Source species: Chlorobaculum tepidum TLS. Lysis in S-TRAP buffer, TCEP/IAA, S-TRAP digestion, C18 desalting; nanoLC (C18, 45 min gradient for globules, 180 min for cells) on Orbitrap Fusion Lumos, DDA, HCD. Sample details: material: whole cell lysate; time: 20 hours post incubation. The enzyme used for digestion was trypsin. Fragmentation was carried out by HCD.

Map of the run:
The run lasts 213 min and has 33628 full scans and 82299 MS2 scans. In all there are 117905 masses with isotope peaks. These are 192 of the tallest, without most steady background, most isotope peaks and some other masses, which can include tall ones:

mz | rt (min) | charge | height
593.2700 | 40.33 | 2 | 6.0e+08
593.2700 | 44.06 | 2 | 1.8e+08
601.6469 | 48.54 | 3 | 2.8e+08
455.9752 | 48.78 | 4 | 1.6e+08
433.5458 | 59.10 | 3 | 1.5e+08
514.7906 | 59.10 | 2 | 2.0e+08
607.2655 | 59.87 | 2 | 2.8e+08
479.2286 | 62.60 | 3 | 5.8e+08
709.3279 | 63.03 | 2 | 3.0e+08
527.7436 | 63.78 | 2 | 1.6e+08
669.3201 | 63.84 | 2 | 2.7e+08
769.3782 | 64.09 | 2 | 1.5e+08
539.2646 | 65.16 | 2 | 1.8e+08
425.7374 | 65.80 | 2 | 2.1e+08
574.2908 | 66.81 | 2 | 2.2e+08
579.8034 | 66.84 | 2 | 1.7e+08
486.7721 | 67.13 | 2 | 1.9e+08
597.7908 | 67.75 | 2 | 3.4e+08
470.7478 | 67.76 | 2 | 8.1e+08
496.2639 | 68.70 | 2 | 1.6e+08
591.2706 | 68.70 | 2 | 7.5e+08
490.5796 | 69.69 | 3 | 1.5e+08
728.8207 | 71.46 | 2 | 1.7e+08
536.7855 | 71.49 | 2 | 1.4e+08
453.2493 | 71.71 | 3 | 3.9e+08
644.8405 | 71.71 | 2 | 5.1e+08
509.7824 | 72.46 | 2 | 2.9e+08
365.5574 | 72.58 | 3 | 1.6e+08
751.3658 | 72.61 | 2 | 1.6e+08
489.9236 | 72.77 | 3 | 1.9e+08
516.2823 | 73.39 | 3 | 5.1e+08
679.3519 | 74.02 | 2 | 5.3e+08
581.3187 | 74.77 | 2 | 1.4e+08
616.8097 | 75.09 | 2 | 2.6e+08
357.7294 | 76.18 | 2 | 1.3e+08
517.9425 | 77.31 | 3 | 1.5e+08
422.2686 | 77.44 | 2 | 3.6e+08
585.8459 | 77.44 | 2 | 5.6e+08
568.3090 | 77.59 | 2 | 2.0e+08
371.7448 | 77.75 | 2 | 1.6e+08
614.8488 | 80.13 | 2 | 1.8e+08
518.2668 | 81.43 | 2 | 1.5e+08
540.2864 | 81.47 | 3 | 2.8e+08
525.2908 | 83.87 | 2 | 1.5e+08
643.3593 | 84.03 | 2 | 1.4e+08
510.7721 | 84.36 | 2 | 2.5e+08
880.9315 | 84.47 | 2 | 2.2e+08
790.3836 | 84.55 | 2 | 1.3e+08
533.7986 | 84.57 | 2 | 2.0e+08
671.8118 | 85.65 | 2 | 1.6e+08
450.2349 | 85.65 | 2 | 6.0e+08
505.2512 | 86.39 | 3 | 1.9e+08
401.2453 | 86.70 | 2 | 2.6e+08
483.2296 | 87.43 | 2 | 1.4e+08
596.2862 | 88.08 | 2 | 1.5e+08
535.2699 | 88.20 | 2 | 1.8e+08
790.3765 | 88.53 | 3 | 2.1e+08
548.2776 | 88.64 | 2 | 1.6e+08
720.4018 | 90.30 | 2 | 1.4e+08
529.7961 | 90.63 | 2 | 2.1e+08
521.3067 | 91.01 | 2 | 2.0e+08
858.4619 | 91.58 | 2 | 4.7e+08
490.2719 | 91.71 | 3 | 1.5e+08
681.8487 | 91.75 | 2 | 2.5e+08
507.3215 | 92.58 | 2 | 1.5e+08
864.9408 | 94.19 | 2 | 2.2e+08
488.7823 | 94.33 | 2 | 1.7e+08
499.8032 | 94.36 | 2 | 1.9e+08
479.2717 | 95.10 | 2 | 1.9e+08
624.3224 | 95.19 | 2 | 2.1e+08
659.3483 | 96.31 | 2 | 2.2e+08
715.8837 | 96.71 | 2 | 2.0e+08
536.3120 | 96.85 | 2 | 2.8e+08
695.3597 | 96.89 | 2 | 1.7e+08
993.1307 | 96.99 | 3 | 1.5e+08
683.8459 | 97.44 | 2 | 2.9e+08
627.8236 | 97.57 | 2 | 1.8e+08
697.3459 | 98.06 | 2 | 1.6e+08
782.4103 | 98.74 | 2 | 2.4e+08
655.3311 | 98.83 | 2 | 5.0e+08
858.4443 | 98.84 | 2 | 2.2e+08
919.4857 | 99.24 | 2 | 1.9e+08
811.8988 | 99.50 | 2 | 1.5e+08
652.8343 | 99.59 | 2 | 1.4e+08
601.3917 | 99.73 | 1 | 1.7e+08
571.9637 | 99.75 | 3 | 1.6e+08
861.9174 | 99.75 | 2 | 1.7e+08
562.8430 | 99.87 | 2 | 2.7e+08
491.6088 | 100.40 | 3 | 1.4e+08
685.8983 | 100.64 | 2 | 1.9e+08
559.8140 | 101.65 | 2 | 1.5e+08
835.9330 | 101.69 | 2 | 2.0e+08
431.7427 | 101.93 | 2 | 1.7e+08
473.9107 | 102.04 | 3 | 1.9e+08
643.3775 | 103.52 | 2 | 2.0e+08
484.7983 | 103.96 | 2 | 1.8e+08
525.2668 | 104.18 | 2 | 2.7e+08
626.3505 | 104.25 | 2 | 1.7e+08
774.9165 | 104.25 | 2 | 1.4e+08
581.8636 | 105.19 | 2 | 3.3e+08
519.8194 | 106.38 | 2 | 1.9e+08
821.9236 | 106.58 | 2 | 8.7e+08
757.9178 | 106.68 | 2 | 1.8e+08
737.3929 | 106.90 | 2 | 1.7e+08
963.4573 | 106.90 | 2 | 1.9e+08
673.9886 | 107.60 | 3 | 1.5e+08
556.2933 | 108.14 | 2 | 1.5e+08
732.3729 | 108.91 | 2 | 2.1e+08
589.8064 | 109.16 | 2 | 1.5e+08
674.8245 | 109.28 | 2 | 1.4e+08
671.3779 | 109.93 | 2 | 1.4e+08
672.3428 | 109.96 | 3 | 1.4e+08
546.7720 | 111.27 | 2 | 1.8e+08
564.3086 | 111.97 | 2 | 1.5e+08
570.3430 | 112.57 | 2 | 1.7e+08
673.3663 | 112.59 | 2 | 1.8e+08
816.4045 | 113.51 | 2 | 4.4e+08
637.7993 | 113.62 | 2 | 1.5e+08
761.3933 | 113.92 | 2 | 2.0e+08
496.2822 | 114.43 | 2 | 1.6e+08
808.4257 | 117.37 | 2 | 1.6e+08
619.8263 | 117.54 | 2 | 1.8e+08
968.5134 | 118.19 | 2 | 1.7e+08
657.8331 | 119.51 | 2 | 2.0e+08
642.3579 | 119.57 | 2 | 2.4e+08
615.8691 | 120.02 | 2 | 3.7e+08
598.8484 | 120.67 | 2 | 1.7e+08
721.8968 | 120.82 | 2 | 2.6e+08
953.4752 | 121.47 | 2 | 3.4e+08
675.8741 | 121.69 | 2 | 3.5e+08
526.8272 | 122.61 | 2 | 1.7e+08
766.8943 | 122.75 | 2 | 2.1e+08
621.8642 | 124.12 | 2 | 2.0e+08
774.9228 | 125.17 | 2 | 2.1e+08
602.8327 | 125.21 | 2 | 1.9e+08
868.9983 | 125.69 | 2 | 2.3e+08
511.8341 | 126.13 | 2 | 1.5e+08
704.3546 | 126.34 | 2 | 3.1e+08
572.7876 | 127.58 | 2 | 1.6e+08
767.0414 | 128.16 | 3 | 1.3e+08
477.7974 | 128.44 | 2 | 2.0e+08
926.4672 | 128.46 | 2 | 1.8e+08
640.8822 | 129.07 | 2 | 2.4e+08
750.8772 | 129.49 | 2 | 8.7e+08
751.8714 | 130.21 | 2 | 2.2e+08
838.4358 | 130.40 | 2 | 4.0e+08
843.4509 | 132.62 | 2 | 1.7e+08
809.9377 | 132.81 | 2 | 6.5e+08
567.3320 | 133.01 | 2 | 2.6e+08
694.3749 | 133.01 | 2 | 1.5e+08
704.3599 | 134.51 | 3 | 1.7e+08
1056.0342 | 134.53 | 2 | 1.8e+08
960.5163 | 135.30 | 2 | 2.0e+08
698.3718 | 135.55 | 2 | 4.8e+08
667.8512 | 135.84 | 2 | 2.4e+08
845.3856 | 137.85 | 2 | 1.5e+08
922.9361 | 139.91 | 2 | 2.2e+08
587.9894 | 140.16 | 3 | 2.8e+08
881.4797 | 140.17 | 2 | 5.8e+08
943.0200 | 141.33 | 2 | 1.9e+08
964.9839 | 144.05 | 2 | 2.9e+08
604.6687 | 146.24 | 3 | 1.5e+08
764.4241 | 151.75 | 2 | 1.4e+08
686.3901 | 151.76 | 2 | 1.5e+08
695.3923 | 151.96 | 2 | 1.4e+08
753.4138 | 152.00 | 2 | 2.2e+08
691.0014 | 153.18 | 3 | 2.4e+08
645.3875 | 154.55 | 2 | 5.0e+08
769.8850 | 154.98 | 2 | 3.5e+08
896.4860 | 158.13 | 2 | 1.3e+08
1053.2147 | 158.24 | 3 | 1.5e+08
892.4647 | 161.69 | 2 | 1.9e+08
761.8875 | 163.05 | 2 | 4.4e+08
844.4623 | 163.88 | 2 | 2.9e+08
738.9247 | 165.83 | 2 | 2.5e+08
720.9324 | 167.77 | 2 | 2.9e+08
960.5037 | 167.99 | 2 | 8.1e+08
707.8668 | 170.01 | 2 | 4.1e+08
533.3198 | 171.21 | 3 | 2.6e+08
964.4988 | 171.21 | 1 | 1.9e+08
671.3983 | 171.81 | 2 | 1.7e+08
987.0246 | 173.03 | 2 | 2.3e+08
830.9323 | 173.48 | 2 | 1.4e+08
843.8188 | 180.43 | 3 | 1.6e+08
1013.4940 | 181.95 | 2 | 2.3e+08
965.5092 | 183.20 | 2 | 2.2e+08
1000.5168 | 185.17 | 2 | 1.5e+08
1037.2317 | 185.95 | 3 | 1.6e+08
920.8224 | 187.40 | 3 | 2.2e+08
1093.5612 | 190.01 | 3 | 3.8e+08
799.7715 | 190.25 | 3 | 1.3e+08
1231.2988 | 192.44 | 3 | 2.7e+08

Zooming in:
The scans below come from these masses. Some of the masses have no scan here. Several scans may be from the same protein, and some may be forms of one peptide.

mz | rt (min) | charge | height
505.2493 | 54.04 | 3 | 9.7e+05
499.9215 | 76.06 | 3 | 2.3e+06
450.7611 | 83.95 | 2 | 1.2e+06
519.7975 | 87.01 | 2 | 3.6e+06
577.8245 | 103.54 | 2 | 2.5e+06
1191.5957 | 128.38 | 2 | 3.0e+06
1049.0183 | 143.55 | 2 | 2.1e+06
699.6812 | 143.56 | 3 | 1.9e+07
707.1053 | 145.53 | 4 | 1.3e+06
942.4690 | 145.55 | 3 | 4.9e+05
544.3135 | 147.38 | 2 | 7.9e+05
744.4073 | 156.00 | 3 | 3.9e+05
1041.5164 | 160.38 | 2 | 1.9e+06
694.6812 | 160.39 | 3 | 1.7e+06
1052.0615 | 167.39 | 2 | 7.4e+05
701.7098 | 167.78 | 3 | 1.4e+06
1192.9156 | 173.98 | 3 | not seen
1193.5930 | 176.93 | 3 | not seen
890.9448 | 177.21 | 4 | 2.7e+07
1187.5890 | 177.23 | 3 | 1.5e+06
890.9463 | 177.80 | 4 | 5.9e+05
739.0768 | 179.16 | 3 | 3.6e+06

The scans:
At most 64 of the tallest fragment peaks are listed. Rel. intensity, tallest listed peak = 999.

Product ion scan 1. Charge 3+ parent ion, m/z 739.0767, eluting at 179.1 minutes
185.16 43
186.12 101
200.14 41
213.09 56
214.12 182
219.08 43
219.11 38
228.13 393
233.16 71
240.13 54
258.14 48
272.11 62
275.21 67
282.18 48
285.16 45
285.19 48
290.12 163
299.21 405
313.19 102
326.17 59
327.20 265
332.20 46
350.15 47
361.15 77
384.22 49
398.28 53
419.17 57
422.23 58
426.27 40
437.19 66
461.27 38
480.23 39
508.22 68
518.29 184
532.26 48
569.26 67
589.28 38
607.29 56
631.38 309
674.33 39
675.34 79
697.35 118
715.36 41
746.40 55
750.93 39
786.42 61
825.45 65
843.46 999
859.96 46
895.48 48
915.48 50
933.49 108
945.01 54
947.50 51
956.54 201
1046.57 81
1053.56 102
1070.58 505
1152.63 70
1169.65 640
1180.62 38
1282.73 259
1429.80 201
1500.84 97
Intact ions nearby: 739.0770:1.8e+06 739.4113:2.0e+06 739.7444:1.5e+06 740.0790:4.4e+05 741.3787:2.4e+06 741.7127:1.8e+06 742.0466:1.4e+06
Assigned peaks: 275.21: y2 +KK; 461.27: y4 +GE; 518.29: y5 +G; 631.38: y6 +I; 746.40: y7 +D; 843.46: y8 +P; 422.23: y8(2+); 956.54: y9 +L; 1070.58: y10 +N; 1169.65: y11 +V; 1282.73: y12 +I; 1429.80: y13 +F; 1500.84: y14 +A; 750.93: y14(2+); 859.96: y16(2+) +SM; 895.48: y17(2+) +A; 945.01: y18(2+) +V; 228.13: b3 +LGG; 327.20: b4 +V; 426.27: b5 +V; 786.42: b9; 933.49: b10 +F; 1046.57: b11 +I; 825.45: y8-H2O; 1053.56: y10-NH3; 1152.63: y11-NH3; 915.48: b10-H2O; 200.14: a3; 299.21: a4; 398.28: a5; 186.12: int. VN-CO; 213.09: int. PD; 214.12: int. VN; 219.08: int. SM; 219.11: int. AF; 240.13: int. EK-H2O; 258.14: int. EK; 272.11: int. ASM-H2O; 290.12: int. ASM; 313.19: int. GGVV; 326.17: int. LPD; 332.20: int. AFI; 350.15: int. MAF; 361.15: int. ASMA; 437.19: int. SMAF; 569.26: int. PDIGGE
Call: LGGVVASMAFIVNLPDIGGEKK
Posterior probability: 99%
Source protein: Adenine phosphoribosyltransferase (apt, Q8KFM9)

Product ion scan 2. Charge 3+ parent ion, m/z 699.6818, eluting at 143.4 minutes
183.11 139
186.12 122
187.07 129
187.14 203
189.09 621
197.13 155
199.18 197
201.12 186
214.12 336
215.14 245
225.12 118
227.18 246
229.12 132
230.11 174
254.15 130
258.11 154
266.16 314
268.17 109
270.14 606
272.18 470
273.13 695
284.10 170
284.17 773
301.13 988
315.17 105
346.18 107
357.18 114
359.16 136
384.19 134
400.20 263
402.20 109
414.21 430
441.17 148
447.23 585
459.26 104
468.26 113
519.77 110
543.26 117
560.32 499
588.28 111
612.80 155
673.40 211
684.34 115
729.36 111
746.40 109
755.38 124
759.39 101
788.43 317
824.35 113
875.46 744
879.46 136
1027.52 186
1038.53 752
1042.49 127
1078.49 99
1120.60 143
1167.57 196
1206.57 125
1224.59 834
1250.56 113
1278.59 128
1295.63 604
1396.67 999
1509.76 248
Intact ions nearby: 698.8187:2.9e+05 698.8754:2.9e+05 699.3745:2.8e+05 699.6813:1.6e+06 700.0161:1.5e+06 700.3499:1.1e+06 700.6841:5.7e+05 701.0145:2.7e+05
Assigned peaks: 284.17: y2 +HK; 447.23: y3 +Y; 560.32: y4 +L; 673.40: y5 +I; 788.43: y6 +D; 875.46: y7 +S; 1038.53: y8 +Y; 519.77: y8(2+); 1167.57: y9 +E; 1224.59: y10 +G; 612.80: y10(2+); 1295.63: y11 +A; 1396.67: y12 +T; 1509.76: y13 +I; 755.38: y13(2+); 189.09: b2 +ST; 402.20: b4 +VN; 588.28: b5 +W; 266.16: y2-H2O; 1206.57: y10-H2O; 270.14: b3-H2O; 384.19: b4-H2O; 684.34: b6-NH3; 1042.49: b10-NH3; 183.11: int. TV-H2O; 186.12: int. VN-CO; 187.07: int. GE; 187.14: int. IT-CO; 197.13: int. IT-H2O; 199.18: int. IL-CO; 201.12: int. TV; 214.12: int. VN; 215.14: int. IT; 227.18: int. IL; 229.12: int. DI; 230.11: int. TAG; 258.11: int. AGE; 273.13: int. NW-CO; 301.13: int. NW; 315.17: int. TVN; 359.16: int. TAGE; 400.20: int. VNW; 414.21: int. NWI
Call: STVNWITAGEYSDILYHK
Posterior probability: 99%
Source protein: 1,4-dihydroxy-2-naphthoyl-CoA synthase (menB, Q8KBE2)

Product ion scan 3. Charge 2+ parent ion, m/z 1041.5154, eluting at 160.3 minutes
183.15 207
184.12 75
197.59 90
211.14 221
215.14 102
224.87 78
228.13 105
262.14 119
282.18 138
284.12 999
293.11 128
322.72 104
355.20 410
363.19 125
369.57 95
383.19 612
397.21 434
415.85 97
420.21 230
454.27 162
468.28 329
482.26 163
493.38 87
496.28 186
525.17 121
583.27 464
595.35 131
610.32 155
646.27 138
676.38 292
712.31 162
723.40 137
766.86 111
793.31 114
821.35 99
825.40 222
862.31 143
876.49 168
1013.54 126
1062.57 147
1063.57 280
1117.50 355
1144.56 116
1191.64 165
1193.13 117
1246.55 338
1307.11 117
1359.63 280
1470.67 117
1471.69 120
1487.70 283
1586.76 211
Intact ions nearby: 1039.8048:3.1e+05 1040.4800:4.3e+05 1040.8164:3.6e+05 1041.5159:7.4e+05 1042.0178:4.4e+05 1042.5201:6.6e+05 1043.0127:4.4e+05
Assigned peaks: 262.14: y2 +DK; 363.19: y3 +T; 420.21: y4 +G; 583.27: y5 +Y; 712.31: y6 +E; 825.40: y7 +L; 1117.50: y9 +YE; 1246.55: y10 +E; 1359.63: y11 +L; 1487.70: y12 +Q; 1586.76: y13 +V; 211.14: b2 +LP; 282.18: b3 +A; 397.21: b4 +D; 496.28: b5 +V; 595.35: b6 +V; 723.40: b7 +Q; 1470.67: y12-NH3; 183.15: a2; 468.28: a5; 228.13: int. VQ; 284.12: int. PAD; 293.11: int. EY; 383.19: int. PADV; 482.26: int. PADVV; 610.32: int. PADVVQ
Call: LPADVVQLEYELEYGTDK
Posterior probability: 99%
Source protein: Adenine phosphoribosyltransferase (apt, Q8KFM9)

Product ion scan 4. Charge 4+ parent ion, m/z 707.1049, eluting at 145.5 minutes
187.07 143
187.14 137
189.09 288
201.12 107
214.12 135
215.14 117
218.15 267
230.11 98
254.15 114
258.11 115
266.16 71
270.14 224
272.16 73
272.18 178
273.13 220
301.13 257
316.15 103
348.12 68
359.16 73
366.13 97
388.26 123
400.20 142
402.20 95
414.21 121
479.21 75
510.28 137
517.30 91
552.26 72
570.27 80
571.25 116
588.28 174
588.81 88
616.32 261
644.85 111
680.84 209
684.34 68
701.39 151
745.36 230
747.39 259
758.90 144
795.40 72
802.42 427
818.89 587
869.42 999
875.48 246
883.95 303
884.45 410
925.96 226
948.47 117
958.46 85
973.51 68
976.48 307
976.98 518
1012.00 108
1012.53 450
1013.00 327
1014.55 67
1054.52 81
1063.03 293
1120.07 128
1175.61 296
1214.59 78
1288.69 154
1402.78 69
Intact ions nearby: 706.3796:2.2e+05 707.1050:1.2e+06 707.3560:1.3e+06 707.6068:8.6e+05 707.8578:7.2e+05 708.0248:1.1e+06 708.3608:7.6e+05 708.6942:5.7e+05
Against scan 2, the neutral mass is about 728.37 Da heavier. Recurring here: that scan's b2, b4 and b5. Moved by the same mass, divided by the ion's charge: scan 2's y3 to 1175.61 (y10 here), y4 to 1288.69 (y11 here), y8(2+) to 883.95 (y15(2+) here), y10(2+) to 976.98 (y17(2+) here).
Assigned peaks: 218.15: y2 +AK; 388.26: y4 +GI; 517.30: y5 +E; 747.39: y7 +TE; 875.48: y8 +K; 1175.61: y10 +YH; 1288.69: y11 +L; 644.85: y11(2+); 701.39: y12(2+) +I; 758.90: y13(2+) +D; 883.95: y15(2+) +YS; 948.47: y16(2+) +E; 976.98: y17(2+) +G; 1063.03: y19(2+) +TA; 189.09: b2 +ST; 402.20: b4 +VN; 588.28: b5 +W; 201.12: y2-NH3; 1054.52: y19-NH3(2+); 270.14: b3-H2O; 570.27: b5-H2O; 571.25: b5-NH3; 684.34: b6-NH3; 187.07: int. GE; 187.14: int. IT-CO; 214.12: int. VN; 215.14: int. IT; 230.11: int. TAG; 258.11: int. AGE; 266.16: int. HK; 273.13: int. NW-CO; 301.13: int. NW; 316.15: int. SDI; 348.12: int. YSD-H2O; 359.16: int. TAGE; 366.13: int. YSD; 400.20: int. VNW; 414.21: int. NWI; 479.21: int. YSDI; 884.45: y15(2+) isotope
Call: STVNWITAGEYSDILYHKTEEGIAK
Posterior probability: 98%
Source protein: 1,4-dihydroxy-2-naphthoyl-CoA synthase (menB, Q8KBE2)

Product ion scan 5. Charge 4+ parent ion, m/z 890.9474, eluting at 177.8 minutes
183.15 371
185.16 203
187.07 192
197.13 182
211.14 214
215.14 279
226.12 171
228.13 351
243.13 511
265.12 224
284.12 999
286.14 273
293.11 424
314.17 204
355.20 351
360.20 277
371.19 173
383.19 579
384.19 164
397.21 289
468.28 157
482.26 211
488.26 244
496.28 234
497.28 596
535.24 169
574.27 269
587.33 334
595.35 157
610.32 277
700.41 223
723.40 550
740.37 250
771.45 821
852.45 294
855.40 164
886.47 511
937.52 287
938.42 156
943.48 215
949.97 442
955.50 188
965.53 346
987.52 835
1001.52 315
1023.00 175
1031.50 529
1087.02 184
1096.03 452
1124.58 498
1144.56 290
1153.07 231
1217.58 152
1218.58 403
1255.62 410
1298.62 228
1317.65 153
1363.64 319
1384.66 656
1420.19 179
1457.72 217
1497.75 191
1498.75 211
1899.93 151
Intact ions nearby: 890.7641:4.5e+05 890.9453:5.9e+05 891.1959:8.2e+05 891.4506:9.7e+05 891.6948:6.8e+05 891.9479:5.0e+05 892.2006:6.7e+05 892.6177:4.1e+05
Against scan 3, the neutral mass is about 1478.74 Da heavier. Shared peaks include scan 3's b2, b4, b5, b6 and b7.
Assigned peaks: 360.20: y3 +GQR; 488.26: y4 +Q; 587.33: y5 +V; 700.41: y6 +L; 771.45: y7 +A; 886.47: y8 +D; 987.52: y9 +T; 1124.58: y10 +H; 1255.62: y11 +M; 1384.66: y12 +E; 1497.75: y13 +I; 949.97: y17(2+); 1031.50: y18(2+) +Y; 1096.03: y19(2+) +E; 1298.62: y22(2+) +YEL; 211.14: b2 +LP; 397.21: b4 +AD; 496.28: b5 +V; 595.35: b6 +V; 723.40: b7 +Q; 965.53: b9 +LE; 740.37: y13-H2O(2+); 1023.00: y18-NH3(2+); 1087.02: y19-H2O(2+); 1144.56: b20-H2O(2+); 183.15: a2; 468.28: a5; 187.07: int. AD; 215.14: int. LE-CO; 228.13: int. VQ; 243.13: int. LE; 265.12: int. EY-CO; 284.12: int. PAD; 286.14: int. ADV; 293.11: int. EY; 314.17: int. DVV; 371.19: int. QLE; 383.19: int. PADV; 482.26: int. PADVV; 535.24: int. LEYE; 610.32: int. PADVVQ; 1498.75: y13 isotope
Call: LPADVVQLEYELEYGTDKIEMHTDALVQGQR
Posterior probability: 99%
Source protein: Adenine phosphoribosyltransferase (apt, Q8KFM9)

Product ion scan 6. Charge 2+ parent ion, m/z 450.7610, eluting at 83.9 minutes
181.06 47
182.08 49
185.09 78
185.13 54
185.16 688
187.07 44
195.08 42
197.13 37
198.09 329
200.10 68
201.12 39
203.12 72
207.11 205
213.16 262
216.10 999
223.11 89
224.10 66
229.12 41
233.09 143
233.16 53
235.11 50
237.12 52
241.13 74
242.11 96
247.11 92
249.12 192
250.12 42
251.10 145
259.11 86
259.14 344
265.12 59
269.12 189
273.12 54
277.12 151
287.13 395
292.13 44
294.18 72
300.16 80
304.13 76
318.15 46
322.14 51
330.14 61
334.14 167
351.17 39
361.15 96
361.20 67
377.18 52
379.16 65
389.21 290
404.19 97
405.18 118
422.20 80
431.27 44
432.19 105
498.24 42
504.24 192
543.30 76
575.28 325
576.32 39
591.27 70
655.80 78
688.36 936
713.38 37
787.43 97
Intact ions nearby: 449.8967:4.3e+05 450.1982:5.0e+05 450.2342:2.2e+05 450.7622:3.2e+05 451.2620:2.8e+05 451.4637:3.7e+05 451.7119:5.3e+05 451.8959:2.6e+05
Assigned peaks: 389.21: y3 +VDR; 504.24: y4 +D; 575.28: y5 +A; 688.36: y6 +L; 787.43: y7 +V; 213.16: b2 +LV; 273.12: y2-NH3; 185.16: a2; 300.16: int. LAD
Call: LVLADVDR
Posterior probability: 99%
Source protein: Ribonuclease II family protein (CT1000, Q8KDP5)

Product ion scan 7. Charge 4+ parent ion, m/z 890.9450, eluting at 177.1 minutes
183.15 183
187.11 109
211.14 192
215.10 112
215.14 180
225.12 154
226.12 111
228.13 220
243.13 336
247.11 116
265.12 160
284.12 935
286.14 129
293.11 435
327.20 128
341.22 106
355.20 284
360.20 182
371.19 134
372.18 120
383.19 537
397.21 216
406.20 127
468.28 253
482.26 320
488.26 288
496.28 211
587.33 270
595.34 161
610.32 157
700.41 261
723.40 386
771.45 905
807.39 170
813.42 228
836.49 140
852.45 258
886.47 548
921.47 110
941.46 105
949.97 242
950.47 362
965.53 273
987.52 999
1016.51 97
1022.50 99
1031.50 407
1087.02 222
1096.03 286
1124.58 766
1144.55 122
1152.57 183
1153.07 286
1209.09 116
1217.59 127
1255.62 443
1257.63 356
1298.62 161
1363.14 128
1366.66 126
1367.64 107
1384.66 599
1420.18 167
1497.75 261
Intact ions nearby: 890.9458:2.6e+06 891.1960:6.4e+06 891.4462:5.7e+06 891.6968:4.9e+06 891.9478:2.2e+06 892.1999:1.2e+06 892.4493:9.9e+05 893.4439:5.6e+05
Same precursor as scan 5. Shared peaks include scan 5's y10, y11, y12, y13, y17(2+), y18(2+), y19(2+) and y22(2+).
Assigned peaks: 360.20: y3 +GQR; 488.26: y4 +Q; 587.33: y5 +V; 700.41: y6 +L; 771.45: y7 +A; 886.47: y8 +D; 987.52: y9 +T; 1124.58: y10 +H; 1255.62: y11 +M; 1384.66: y12 +E; 1497.75: y13 +I; 813.42: y14(2+) +K; 921.47: y16(2+) +TD; 949.97: y17(2+) +G; 1031.50: y18(2+) +Y; 1096.03: y19(2+) +E; 1152.57: y20(2+) +L; 1298.62: y22(2+) +YE; 1363.14: y23(2+) +E; 1022.50: y26(3+) +VQL; 211.14: b2 +LP; 397.21: b4 +AD; 496.28: b5 +V; 595.34: b6 +V; 723.40: b7 +Q; 836.49: b8 +L; 965.53: b9 +E; 1257.63: b11 +YE; 1366.66: y12-H2O; 1367.64: y12-NH3; 941.46: y17-NH3(2+); 1087.02: y19-H2O(2+); 183.15: a2; 468.28: a5; 187.11: int. DV-CO; 215.10: int. DV; 215.14: int. LE-CO; 225.12: int. LE-H2O; 228.13: int. VQ; 243.13: int. LE; 265.12: int. EY-CO; 284.12: int. PAD; 286.14: int. ADV; 293.11: int. EY; 327.20: int. VVQ; 341.22: int. VQL; 371.19: int. QLE; 372.18: int. ELE; 383.19: int. PADV; 406.20: int. LEY; 482.26: int. PADVV; 610.32: int. PADVVQ; 950.47: y17(2+) isotope; 1153.07: y20(2+) isotope
Call: LPADVVQLEYELEYGTDKIEMHTDALVQGQR
Posterior probability: 99%
Source protein: Adenine phosphoribosyltransferase (apt, Q8KFM9)

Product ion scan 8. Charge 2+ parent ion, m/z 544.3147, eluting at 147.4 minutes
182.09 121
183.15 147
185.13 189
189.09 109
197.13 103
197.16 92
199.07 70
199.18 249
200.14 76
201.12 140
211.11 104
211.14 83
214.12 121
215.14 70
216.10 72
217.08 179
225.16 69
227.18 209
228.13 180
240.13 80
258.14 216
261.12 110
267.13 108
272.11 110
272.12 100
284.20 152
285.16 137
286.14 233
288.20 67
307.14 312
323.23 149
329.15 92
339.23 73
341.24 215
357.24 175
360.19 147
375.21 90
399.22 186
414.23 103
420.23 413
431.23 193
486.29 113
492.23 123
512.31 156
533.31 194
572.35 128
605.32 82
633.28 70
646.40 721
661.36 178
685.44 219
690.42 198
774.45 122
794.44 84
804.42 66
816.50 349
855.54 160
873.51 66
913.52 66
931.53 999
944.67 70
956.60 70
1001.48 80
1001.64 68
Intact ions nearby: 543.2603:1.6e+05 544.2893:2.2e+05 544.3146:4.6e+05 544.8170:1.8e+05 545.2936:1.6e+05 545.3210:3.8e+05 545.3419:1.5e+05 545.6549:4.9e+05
Assigned peaks: 288.20: y2 +LR; 572.35: y5 +GNL; 685.44: y6 +I; 855.54: y8 +GI; 956.60: y9 +T; 913.52: b9; 272.11: b3-H2O
Call: MTGIIGNLLR
Posterior probability: 85%
Alternative assignments: other, probability 15%
Source protein: DUF1634 domain-containing protein (CT0743, Q8KEE6)

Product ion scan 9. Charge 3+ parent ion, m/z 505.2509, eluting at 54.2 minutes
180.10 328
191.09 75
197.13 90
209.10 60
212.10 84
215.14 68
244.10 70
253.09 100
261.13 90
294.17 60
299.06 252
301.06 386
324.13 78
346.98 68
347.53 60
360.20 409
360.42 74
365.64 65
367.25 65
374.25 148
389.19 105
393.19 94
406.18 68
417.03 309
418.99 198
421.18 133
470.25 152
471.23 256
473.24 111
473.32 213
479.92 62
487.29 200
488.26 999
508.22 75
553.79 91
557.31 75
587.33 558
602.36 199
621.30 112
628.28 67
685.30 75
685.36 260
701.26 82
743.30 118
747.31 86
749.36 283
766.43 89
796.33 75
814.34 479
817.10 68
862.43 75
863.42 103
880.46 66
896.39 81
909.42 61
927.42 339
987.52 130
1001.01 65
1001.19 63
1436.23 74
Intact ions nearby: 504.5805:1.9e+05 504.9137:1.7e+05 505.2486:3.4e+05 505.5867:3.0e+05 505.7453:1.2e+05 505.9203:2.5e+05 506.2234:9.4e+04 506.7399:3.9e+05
Relative to scan 7, the neutral mass is about 2047.02 Da lighter. Shared peaks include that scan's y3, y4, y5 and y9.
Assigned peaks: 360.20: y3 +GQR; 488.26: y4 +Q; 587.33: y5 +V; 294.17: y5(2+); 987.52: y9; 628.28: b5; 743.30: b6 +D; 814.34: b7 +A; 927.42: b8 +L; 470.25: y4-H2O; 471.23: y4-NH3; 553.79: y10-H2O(2+); 796.33: b7-H2O; 863.42: b8-CH4SO; 909.42: b8-H2O; 215.14: a2
Call: IEM[Oxidation]HTDALVQGQR
Posterior probability: 98%
Source protein: Adenine phosphoribosyltransferase (apt, Q8KFM9)

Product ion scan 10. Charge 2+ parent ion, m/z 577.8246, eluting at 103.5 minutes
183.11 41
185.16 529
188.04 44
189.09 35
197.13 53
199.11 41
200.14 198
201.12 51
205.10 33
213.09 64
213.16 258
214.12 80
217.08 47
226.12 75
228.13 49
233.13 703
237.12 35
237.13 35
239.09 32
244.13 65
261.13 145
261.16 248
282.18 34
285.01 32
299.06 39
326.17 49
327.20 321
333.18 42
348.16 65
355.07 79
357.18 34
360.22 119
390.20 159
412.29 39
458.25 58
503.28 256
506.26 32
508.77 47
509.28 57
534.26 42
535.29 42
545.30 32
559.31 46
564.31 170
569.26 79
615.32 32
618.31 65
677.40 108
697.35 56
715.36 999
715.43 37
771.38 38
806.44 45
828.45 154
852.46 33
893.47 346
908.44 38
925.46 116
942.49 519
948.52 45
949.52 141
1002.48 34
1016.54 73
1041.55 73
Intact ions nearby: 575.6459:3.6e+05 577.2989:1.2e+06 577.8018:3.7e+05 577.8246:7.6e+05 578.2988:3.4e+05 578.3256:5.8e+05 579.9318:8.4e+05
Assigned peaks: 333.18: y3 +GEK; 390.20: y4 +G; 503.28: y5 +I; 618.31: y6 +D; 715.36: y7 +P; 828.45: y8 +L; 942.49: y9 +N; 1041.55: y10 +V; 213.16: b2 +IV; 327.20: b3 +N; 697.35: y7-H2O; 925.46: y9-NH3; 185.16: a2; 200.14: int. NL-CO; 213.09: int. PD; 214.12: int. VN; 228.13: int. NL; 326.17: int. LPD; 357.18: int. IGGE; 569.26: int. PDIGGE
Call: IVNLPDIGGEK
Posterior probability: 99%
Source protein: Adenine phosphoribosyltransferase (apt, Q8KFM9)

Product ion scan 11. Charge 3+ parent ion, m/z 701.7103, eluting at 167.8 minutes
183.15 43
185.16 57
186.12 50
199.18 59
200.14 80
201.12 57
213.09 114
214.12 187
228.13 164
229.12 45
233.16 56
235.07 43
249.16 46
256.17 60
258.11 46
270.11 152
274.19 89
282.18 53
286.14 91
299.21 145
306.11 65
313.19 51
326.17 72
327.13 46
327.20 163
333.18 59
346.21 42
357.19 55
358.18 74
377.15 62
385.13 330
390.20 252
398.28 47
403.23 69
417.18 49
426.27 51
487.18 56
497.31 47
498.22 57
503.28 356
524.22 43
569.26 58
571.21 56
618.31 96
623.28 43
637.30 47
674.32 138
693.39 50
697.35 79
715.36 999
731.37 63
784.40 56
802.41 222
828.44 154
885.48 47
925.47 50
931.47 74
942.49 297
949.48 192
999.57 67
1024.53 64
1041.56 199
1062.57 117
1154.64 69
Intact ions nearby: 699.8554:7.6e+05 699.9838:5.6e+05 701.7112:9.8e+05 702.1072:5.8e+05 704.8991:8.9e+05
Against scan 1, this peptide measures about 112.10 Da lighter. Shared peaks include scan 1's b3, b4 and b5.
Assigned peaks: 333.18: y3 +GEK; 390.20: y4 +G; 503.28: y5 +I; 618.31: y6 +D; 715.36: y7 +P; 358.18: y7(2+); 828.44: y8 +L; 942.49: y9 +N; 1041.56: y10 +V; 1154.64: y11 +I; 228.13: b3 +LGG; 327.20: b4 +V; 426.27: b5 +V; 497.31: b6 +A; 731.37: b8 +SM[Oxidation]; 802.41: b9 +A; 949.48: b10 +F; 1062.57: b11 +I; 697.35: y7-H2O; 925.47: y9-NH3; 1024.53: y10-NH3; 784.40: b9-H2O; 885.48: b10-CH4SO; 931.47: b10-H2O; 200.14: a3; 299.21: a4; 398.28: a5; 186.12: int. VN-CO; 201.12: int. DI-CO; 213.09: int. PD; 214.12: int. VN; 229.12: int. DI; 235.07: int. SM[Oxidation]; 256.17: int. GVV; 286.14: int. DIG; 306.11: int. ASM[Oxidation]; 313.19: int. GGVV; 326.17: int. LPD; 377.15: int. ASM[Oxidation]A; 569.26: int. PDIGGE
Call: LGGVVASM[Oxidation]AFIVNLPDIGGEK
Posterior probability: 99%
Source protein: Adenine phosphoribosyltransferase (apt, Q8KFM9)

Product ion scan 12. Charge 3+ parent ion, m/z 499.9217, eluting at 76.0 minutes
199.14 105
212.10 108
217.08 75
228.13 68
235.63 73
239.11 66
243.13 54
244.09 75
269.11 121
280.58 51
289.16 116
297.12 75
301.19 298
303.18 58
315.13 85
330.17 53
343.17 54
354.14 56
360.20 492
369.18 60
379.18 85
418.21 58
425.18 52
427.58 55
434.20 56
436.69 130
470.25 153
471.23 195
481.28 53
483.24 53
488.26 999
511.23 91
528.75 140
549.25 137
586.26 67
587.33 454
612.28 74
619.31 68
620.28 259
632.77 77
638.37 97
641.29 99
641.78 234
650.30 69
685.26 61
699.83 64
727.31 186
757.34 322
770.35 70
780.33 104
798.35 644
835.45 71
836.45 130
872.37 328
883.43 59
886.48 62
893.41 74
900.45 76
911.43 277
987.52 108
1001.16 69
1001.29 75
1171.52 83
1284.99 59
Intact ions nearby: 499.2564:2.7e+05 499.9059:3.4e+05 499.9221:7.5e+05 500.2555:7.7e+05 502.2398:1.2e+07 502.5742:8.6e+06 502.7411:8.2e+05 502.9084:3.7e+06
Compared with scan 9, the neutral mass is about 15.99 Da lighter. Recurring here: scan 9's y3, y4, y5 and y9. Shifted by that mass: that scan's b5 to 612.28, b6 to 727.31, b7 to 798.35, b8 to 911.43.
Assigned peaks: 303.18: y2 +QR; 360.20: y3 +G; 488.26: y4 +Q; 587.33: y5 +V; 886.48: y8 +DAL; 987.52: y9 +T; 243.13: b2 +IE; 511.23: b4 +MH; 612.28: b5 +T; 727.31: b6 +D; 798.35: b7 +A; 911.43: b8 +L; 343.17: y3-NH3; 470.25: y4-H2O; 471.23: y4-NH3; 619.31: y11-H2O(2+); 780.33: b7-H2O; 483.24: a4; 770.35: a7; 883.43: a8; 217.08: int. TD; 228.13: int. VQ; 239.11: int. HT; 269.11: int. MH; 354.14: int. HTD; 425.18: int. HTDA
Call: IEMHTDALVQGQR
Posterior probability: 99%
Source protein: Adenine phosphoribosyltransferase (apt, Q8KFM9)

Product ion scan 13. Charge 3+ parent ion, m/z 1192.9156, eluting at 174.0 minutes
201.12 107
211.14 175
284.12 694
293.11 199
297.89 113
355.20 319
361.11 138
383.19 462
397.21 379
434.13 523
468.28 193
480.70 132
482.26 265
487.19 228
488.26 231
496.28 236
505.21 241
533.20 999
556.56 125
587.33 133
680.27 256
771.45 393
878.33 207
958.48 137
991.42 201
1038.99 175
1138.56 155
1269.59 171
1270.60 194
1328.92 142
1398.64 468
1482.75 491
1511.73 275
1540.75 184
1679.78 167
Compared with scan 5, the neutral mass is about 15.96 Da heavier. The peaks in common include scan 5's b2, b4, b5, y4, y5 and y7.
Assigned peaks: 488.26: y4; 587.33: y5 +V; 771.45: y7 +AL; 211.14: b2 +LP; 397.21: b4 +AD; 496.28: b5 +V; 468.28: a5; 284.12: int. PAD; 383.19: int. PADV; 482.26: int. PADVV
Call: LPADVVQLEYELEYGTDKIEM[Oxidation]HTDALVQGQR
Posterior probability: 60%
Alternative assignments: other, probability 40%
Source protein: Adenine phosphoribosyltransferase (apt, Q8KFM9), if the peptide is right

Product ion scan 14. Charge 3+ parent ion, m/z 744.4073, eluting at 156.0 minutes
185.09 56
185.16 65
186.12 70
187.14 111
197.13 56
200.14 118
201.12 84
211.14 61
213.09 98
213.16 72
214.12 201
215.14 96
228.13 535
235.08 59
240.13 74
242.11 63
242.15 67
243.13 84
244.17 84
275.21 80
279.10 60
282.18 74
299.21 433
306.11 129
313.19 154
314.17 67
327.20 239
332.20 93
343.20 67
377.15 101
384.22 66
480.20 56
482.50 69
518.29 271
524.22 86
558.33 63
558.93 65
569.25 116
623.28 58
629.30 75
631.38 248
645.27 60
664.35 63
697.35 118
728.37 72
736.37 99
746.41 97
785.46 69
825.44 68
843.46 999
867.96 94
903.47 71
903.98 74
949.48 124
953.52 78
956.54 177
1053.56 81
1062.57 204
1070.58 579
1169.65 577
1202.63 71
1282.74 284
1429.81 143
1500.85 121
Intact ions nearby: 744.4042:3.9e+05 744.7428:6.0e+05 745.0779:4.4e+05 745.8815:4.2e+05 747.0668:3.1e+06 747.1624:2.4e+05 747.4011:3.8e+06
Relative to scan 1, this peptide measures about 15.99 Da heavier. The peaks in common include scan 1's y7, y8, y9, y10, y11, y12, y13 and y14. Moved by the same mass, divided by the ion's charge: scan 1's b10 to 949.48, b11 to 1062.57, y16(2+) to 867.96.
Assigned peaks: 275.21: y2 +KK; 518.29: y5 +GGE; 631.38: y6 +I; 746.41: y7 +D; 843.46: y8 +P; 956.54: y9 +L; 1070.58: y10 +N; 1169.65: y11 +V; 1282.74: y12 +I; 1429.81: y13 +F; 1500.85: y14 +A; 867.96: y16(2+) +SM[Oxidation]; 228.13: b3 +LGG; 327.20: b4 +V; 949.48: b10; 1062.57: b11 +I; 825.44: y8-H2O; 1053.56: y10-NH3; 200.14: a3; 299.21: a4; 185.09: int. PD-CO; 185.16: int. IV-CO; 186.12: int. VN-CO; 211.14: int. LP; 213.09: int. PD; 213.16: int. IV; 214.12: int. VN; 235.08: int. SM[Oxidation]; 306.11: int. ASM[Oxidation]; 313.19: int. GGVV; 332.20: int. AFI; 377.15: int. ASM[Oxidation]A; 569.25: int. PDIGGE
Call: LGGVVASM[Oxidation]AFIVNLPDIGGEKK
Posterior probability: 99%
Source protein: Adenine phosphoribosyltransferase (apt, Q8KFM9)

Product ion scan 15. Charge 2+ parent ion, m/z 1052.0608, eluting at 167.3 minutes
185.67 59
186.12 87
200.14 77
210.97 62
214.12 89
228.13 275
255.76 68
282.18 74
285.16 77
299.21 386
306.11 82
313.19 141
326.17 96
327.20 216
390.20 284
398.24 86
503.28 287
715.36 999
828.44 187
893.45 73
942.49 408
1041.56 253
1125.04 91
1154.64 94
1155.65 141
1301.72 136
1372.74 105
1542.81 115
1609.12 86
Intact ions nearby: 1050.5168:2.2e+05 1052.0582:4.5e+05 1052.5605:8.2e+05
The same neutral mass as scan 11, in a different charge state. The peaks in common include scan 11's b4, y4, y5, y7, y8, y9, y10 and y11.
Assigned peaks: 390.20: y4; 503.28: y5 +I; 715.36: y7 +PD; 828.44: y8 +L; 942.49: y9 +N; 1041.56: y10 +V; 1154.64: y11 +I; 1301.72: y12 +F; 1372.74: y13 +A; 228.13: b3 +LGG; 327.20: b4 +V; 1542.81: y15-CH4SO; 200.14: a3; 299.21: a4; 186.12: int. VN-CO; 214.12: int. VN; 306.11: int. ASM[Oxidation]; 313.19: int. GGVV; 326.17: int. LPD
Call: LGGVVASM[Oxidation]AFIVNLPDIGGEK
Posterior probability: 99%
Source protein: Adenine phosphoribosyltransferase (apt, Q8KFM9)

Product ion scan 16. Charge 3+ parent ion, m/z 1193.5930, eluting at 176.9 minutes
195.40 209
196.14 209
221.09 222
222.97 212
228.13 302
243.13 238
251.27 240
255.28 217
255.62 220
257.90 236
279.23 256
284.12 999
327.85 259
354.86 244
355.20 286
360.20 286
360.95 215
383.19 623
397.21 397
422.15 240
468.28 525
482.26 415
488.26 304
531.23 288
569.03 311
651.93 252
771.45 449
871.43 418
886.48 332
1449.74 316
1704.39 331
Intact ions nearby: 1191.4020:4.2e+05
Assigned peaks: 360.20: y3 +GQR; 488.26: y4 +Q; 771.45: y7 +ALV; 886.48: y8 +D; 397.21: b4; 1449.74: y13-CH4SO
Call: LPADVVQLEYELEYGTDKIEM[Oxidation]HTDALVQGQR as its M+2 isotope
Posterior probability: 60%
Alternative assignments: other, probability 40%
Source protein: Adenine phosphoribosyltransferase (apt, Q8KFM9), if the peptide is right

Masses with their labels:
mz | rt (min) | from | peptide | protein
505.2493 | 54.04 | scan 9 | IEM[Oxidation]HTDALVQGQR | apt
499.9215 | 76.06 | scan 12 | IEMHTDALVQGQR | apt
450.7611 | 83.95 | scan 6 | LVLADVDR | Ribonuclease II family protein (Q8KDP5)
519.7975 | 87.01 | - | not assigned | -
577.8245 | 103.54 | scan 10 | IVNLPDIGGEK | apt
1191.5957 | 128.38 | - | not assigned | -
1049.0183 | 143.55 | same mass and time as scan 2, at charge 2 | STVNWITAGEYSDILYHK | menB
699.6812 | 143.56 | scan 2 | STVNWITAGEYSDILYHK | menB
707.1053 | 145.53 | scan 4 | STVNWITAGEYSDILYHKTEEGIAK | menB
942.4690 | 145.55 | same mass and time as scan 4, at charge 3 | STVNWITAGEYSDILYHKTEEGIAK | menB
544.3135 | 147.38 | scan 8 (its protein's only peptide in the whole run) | MTGIIGNLLR | DUF1634 domain-containing protein (Q8KEE6) (rests on one peptide)
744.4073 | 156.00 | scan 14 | LGGVVASM[Oxidation]AFIVNLPDIGGEKK | apt
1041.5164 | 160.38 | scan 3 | LPADVVQLEYELEYGTDK | apt
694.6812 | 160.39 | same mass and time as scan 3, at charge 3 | LPADVVQLEYELEYGTDK | apt
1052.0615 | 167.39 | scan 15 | LGGVVASM[Oxidation]AFIVNLPDIGGEK | apt
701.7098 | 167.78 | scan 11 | LGGVVASM[Oxidation]AFIVNLPDIGGEK | apt
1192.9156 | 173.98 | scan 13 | LPADVVQLEYELEYGTDKIEM[Oxidation]HTDALVQGQR (uncertain) | apt, if the peptide is right
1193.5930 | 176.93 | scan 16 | LPADVVQLEYELEYGTDKIEM[Oxidation]HTDALVQGQR as its M+2 isotope (uncertain) | apt, if the peptide is right
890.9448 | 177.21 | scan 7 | LPADVVQLEYELEYGTDKIEMHTDALVQGQR | apt
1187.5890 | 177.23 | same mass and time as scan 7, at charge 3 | LPADVVQLEYELEYGTDKIEMHTDALVQGQR | apt
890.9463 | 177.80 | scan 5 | LPADVVQLEYELEYGTDKIEMHTDALVQGQR | apt
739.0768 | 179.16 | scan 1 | LGGVVASMAFIVNLPDIGGEKK | apt

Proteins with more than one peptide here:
- Scans 1, 3, 5, 7, 9, 10, 11, 12, 14 and 15: 6 peptides of Adenine phosphoribosyltransferase (apt, Q8KFM9). These scans cover residues 85-115 and 139-160 of its 177 residues. Scans 13 and 16 may belong here too.
- Scans 2 and 4: 2 peptides of 1,4-dihydroxy-2-naphthoyl-CoA synthase (menB, Q8KBE2). These scans cover residues 21-45 of its 293 residues.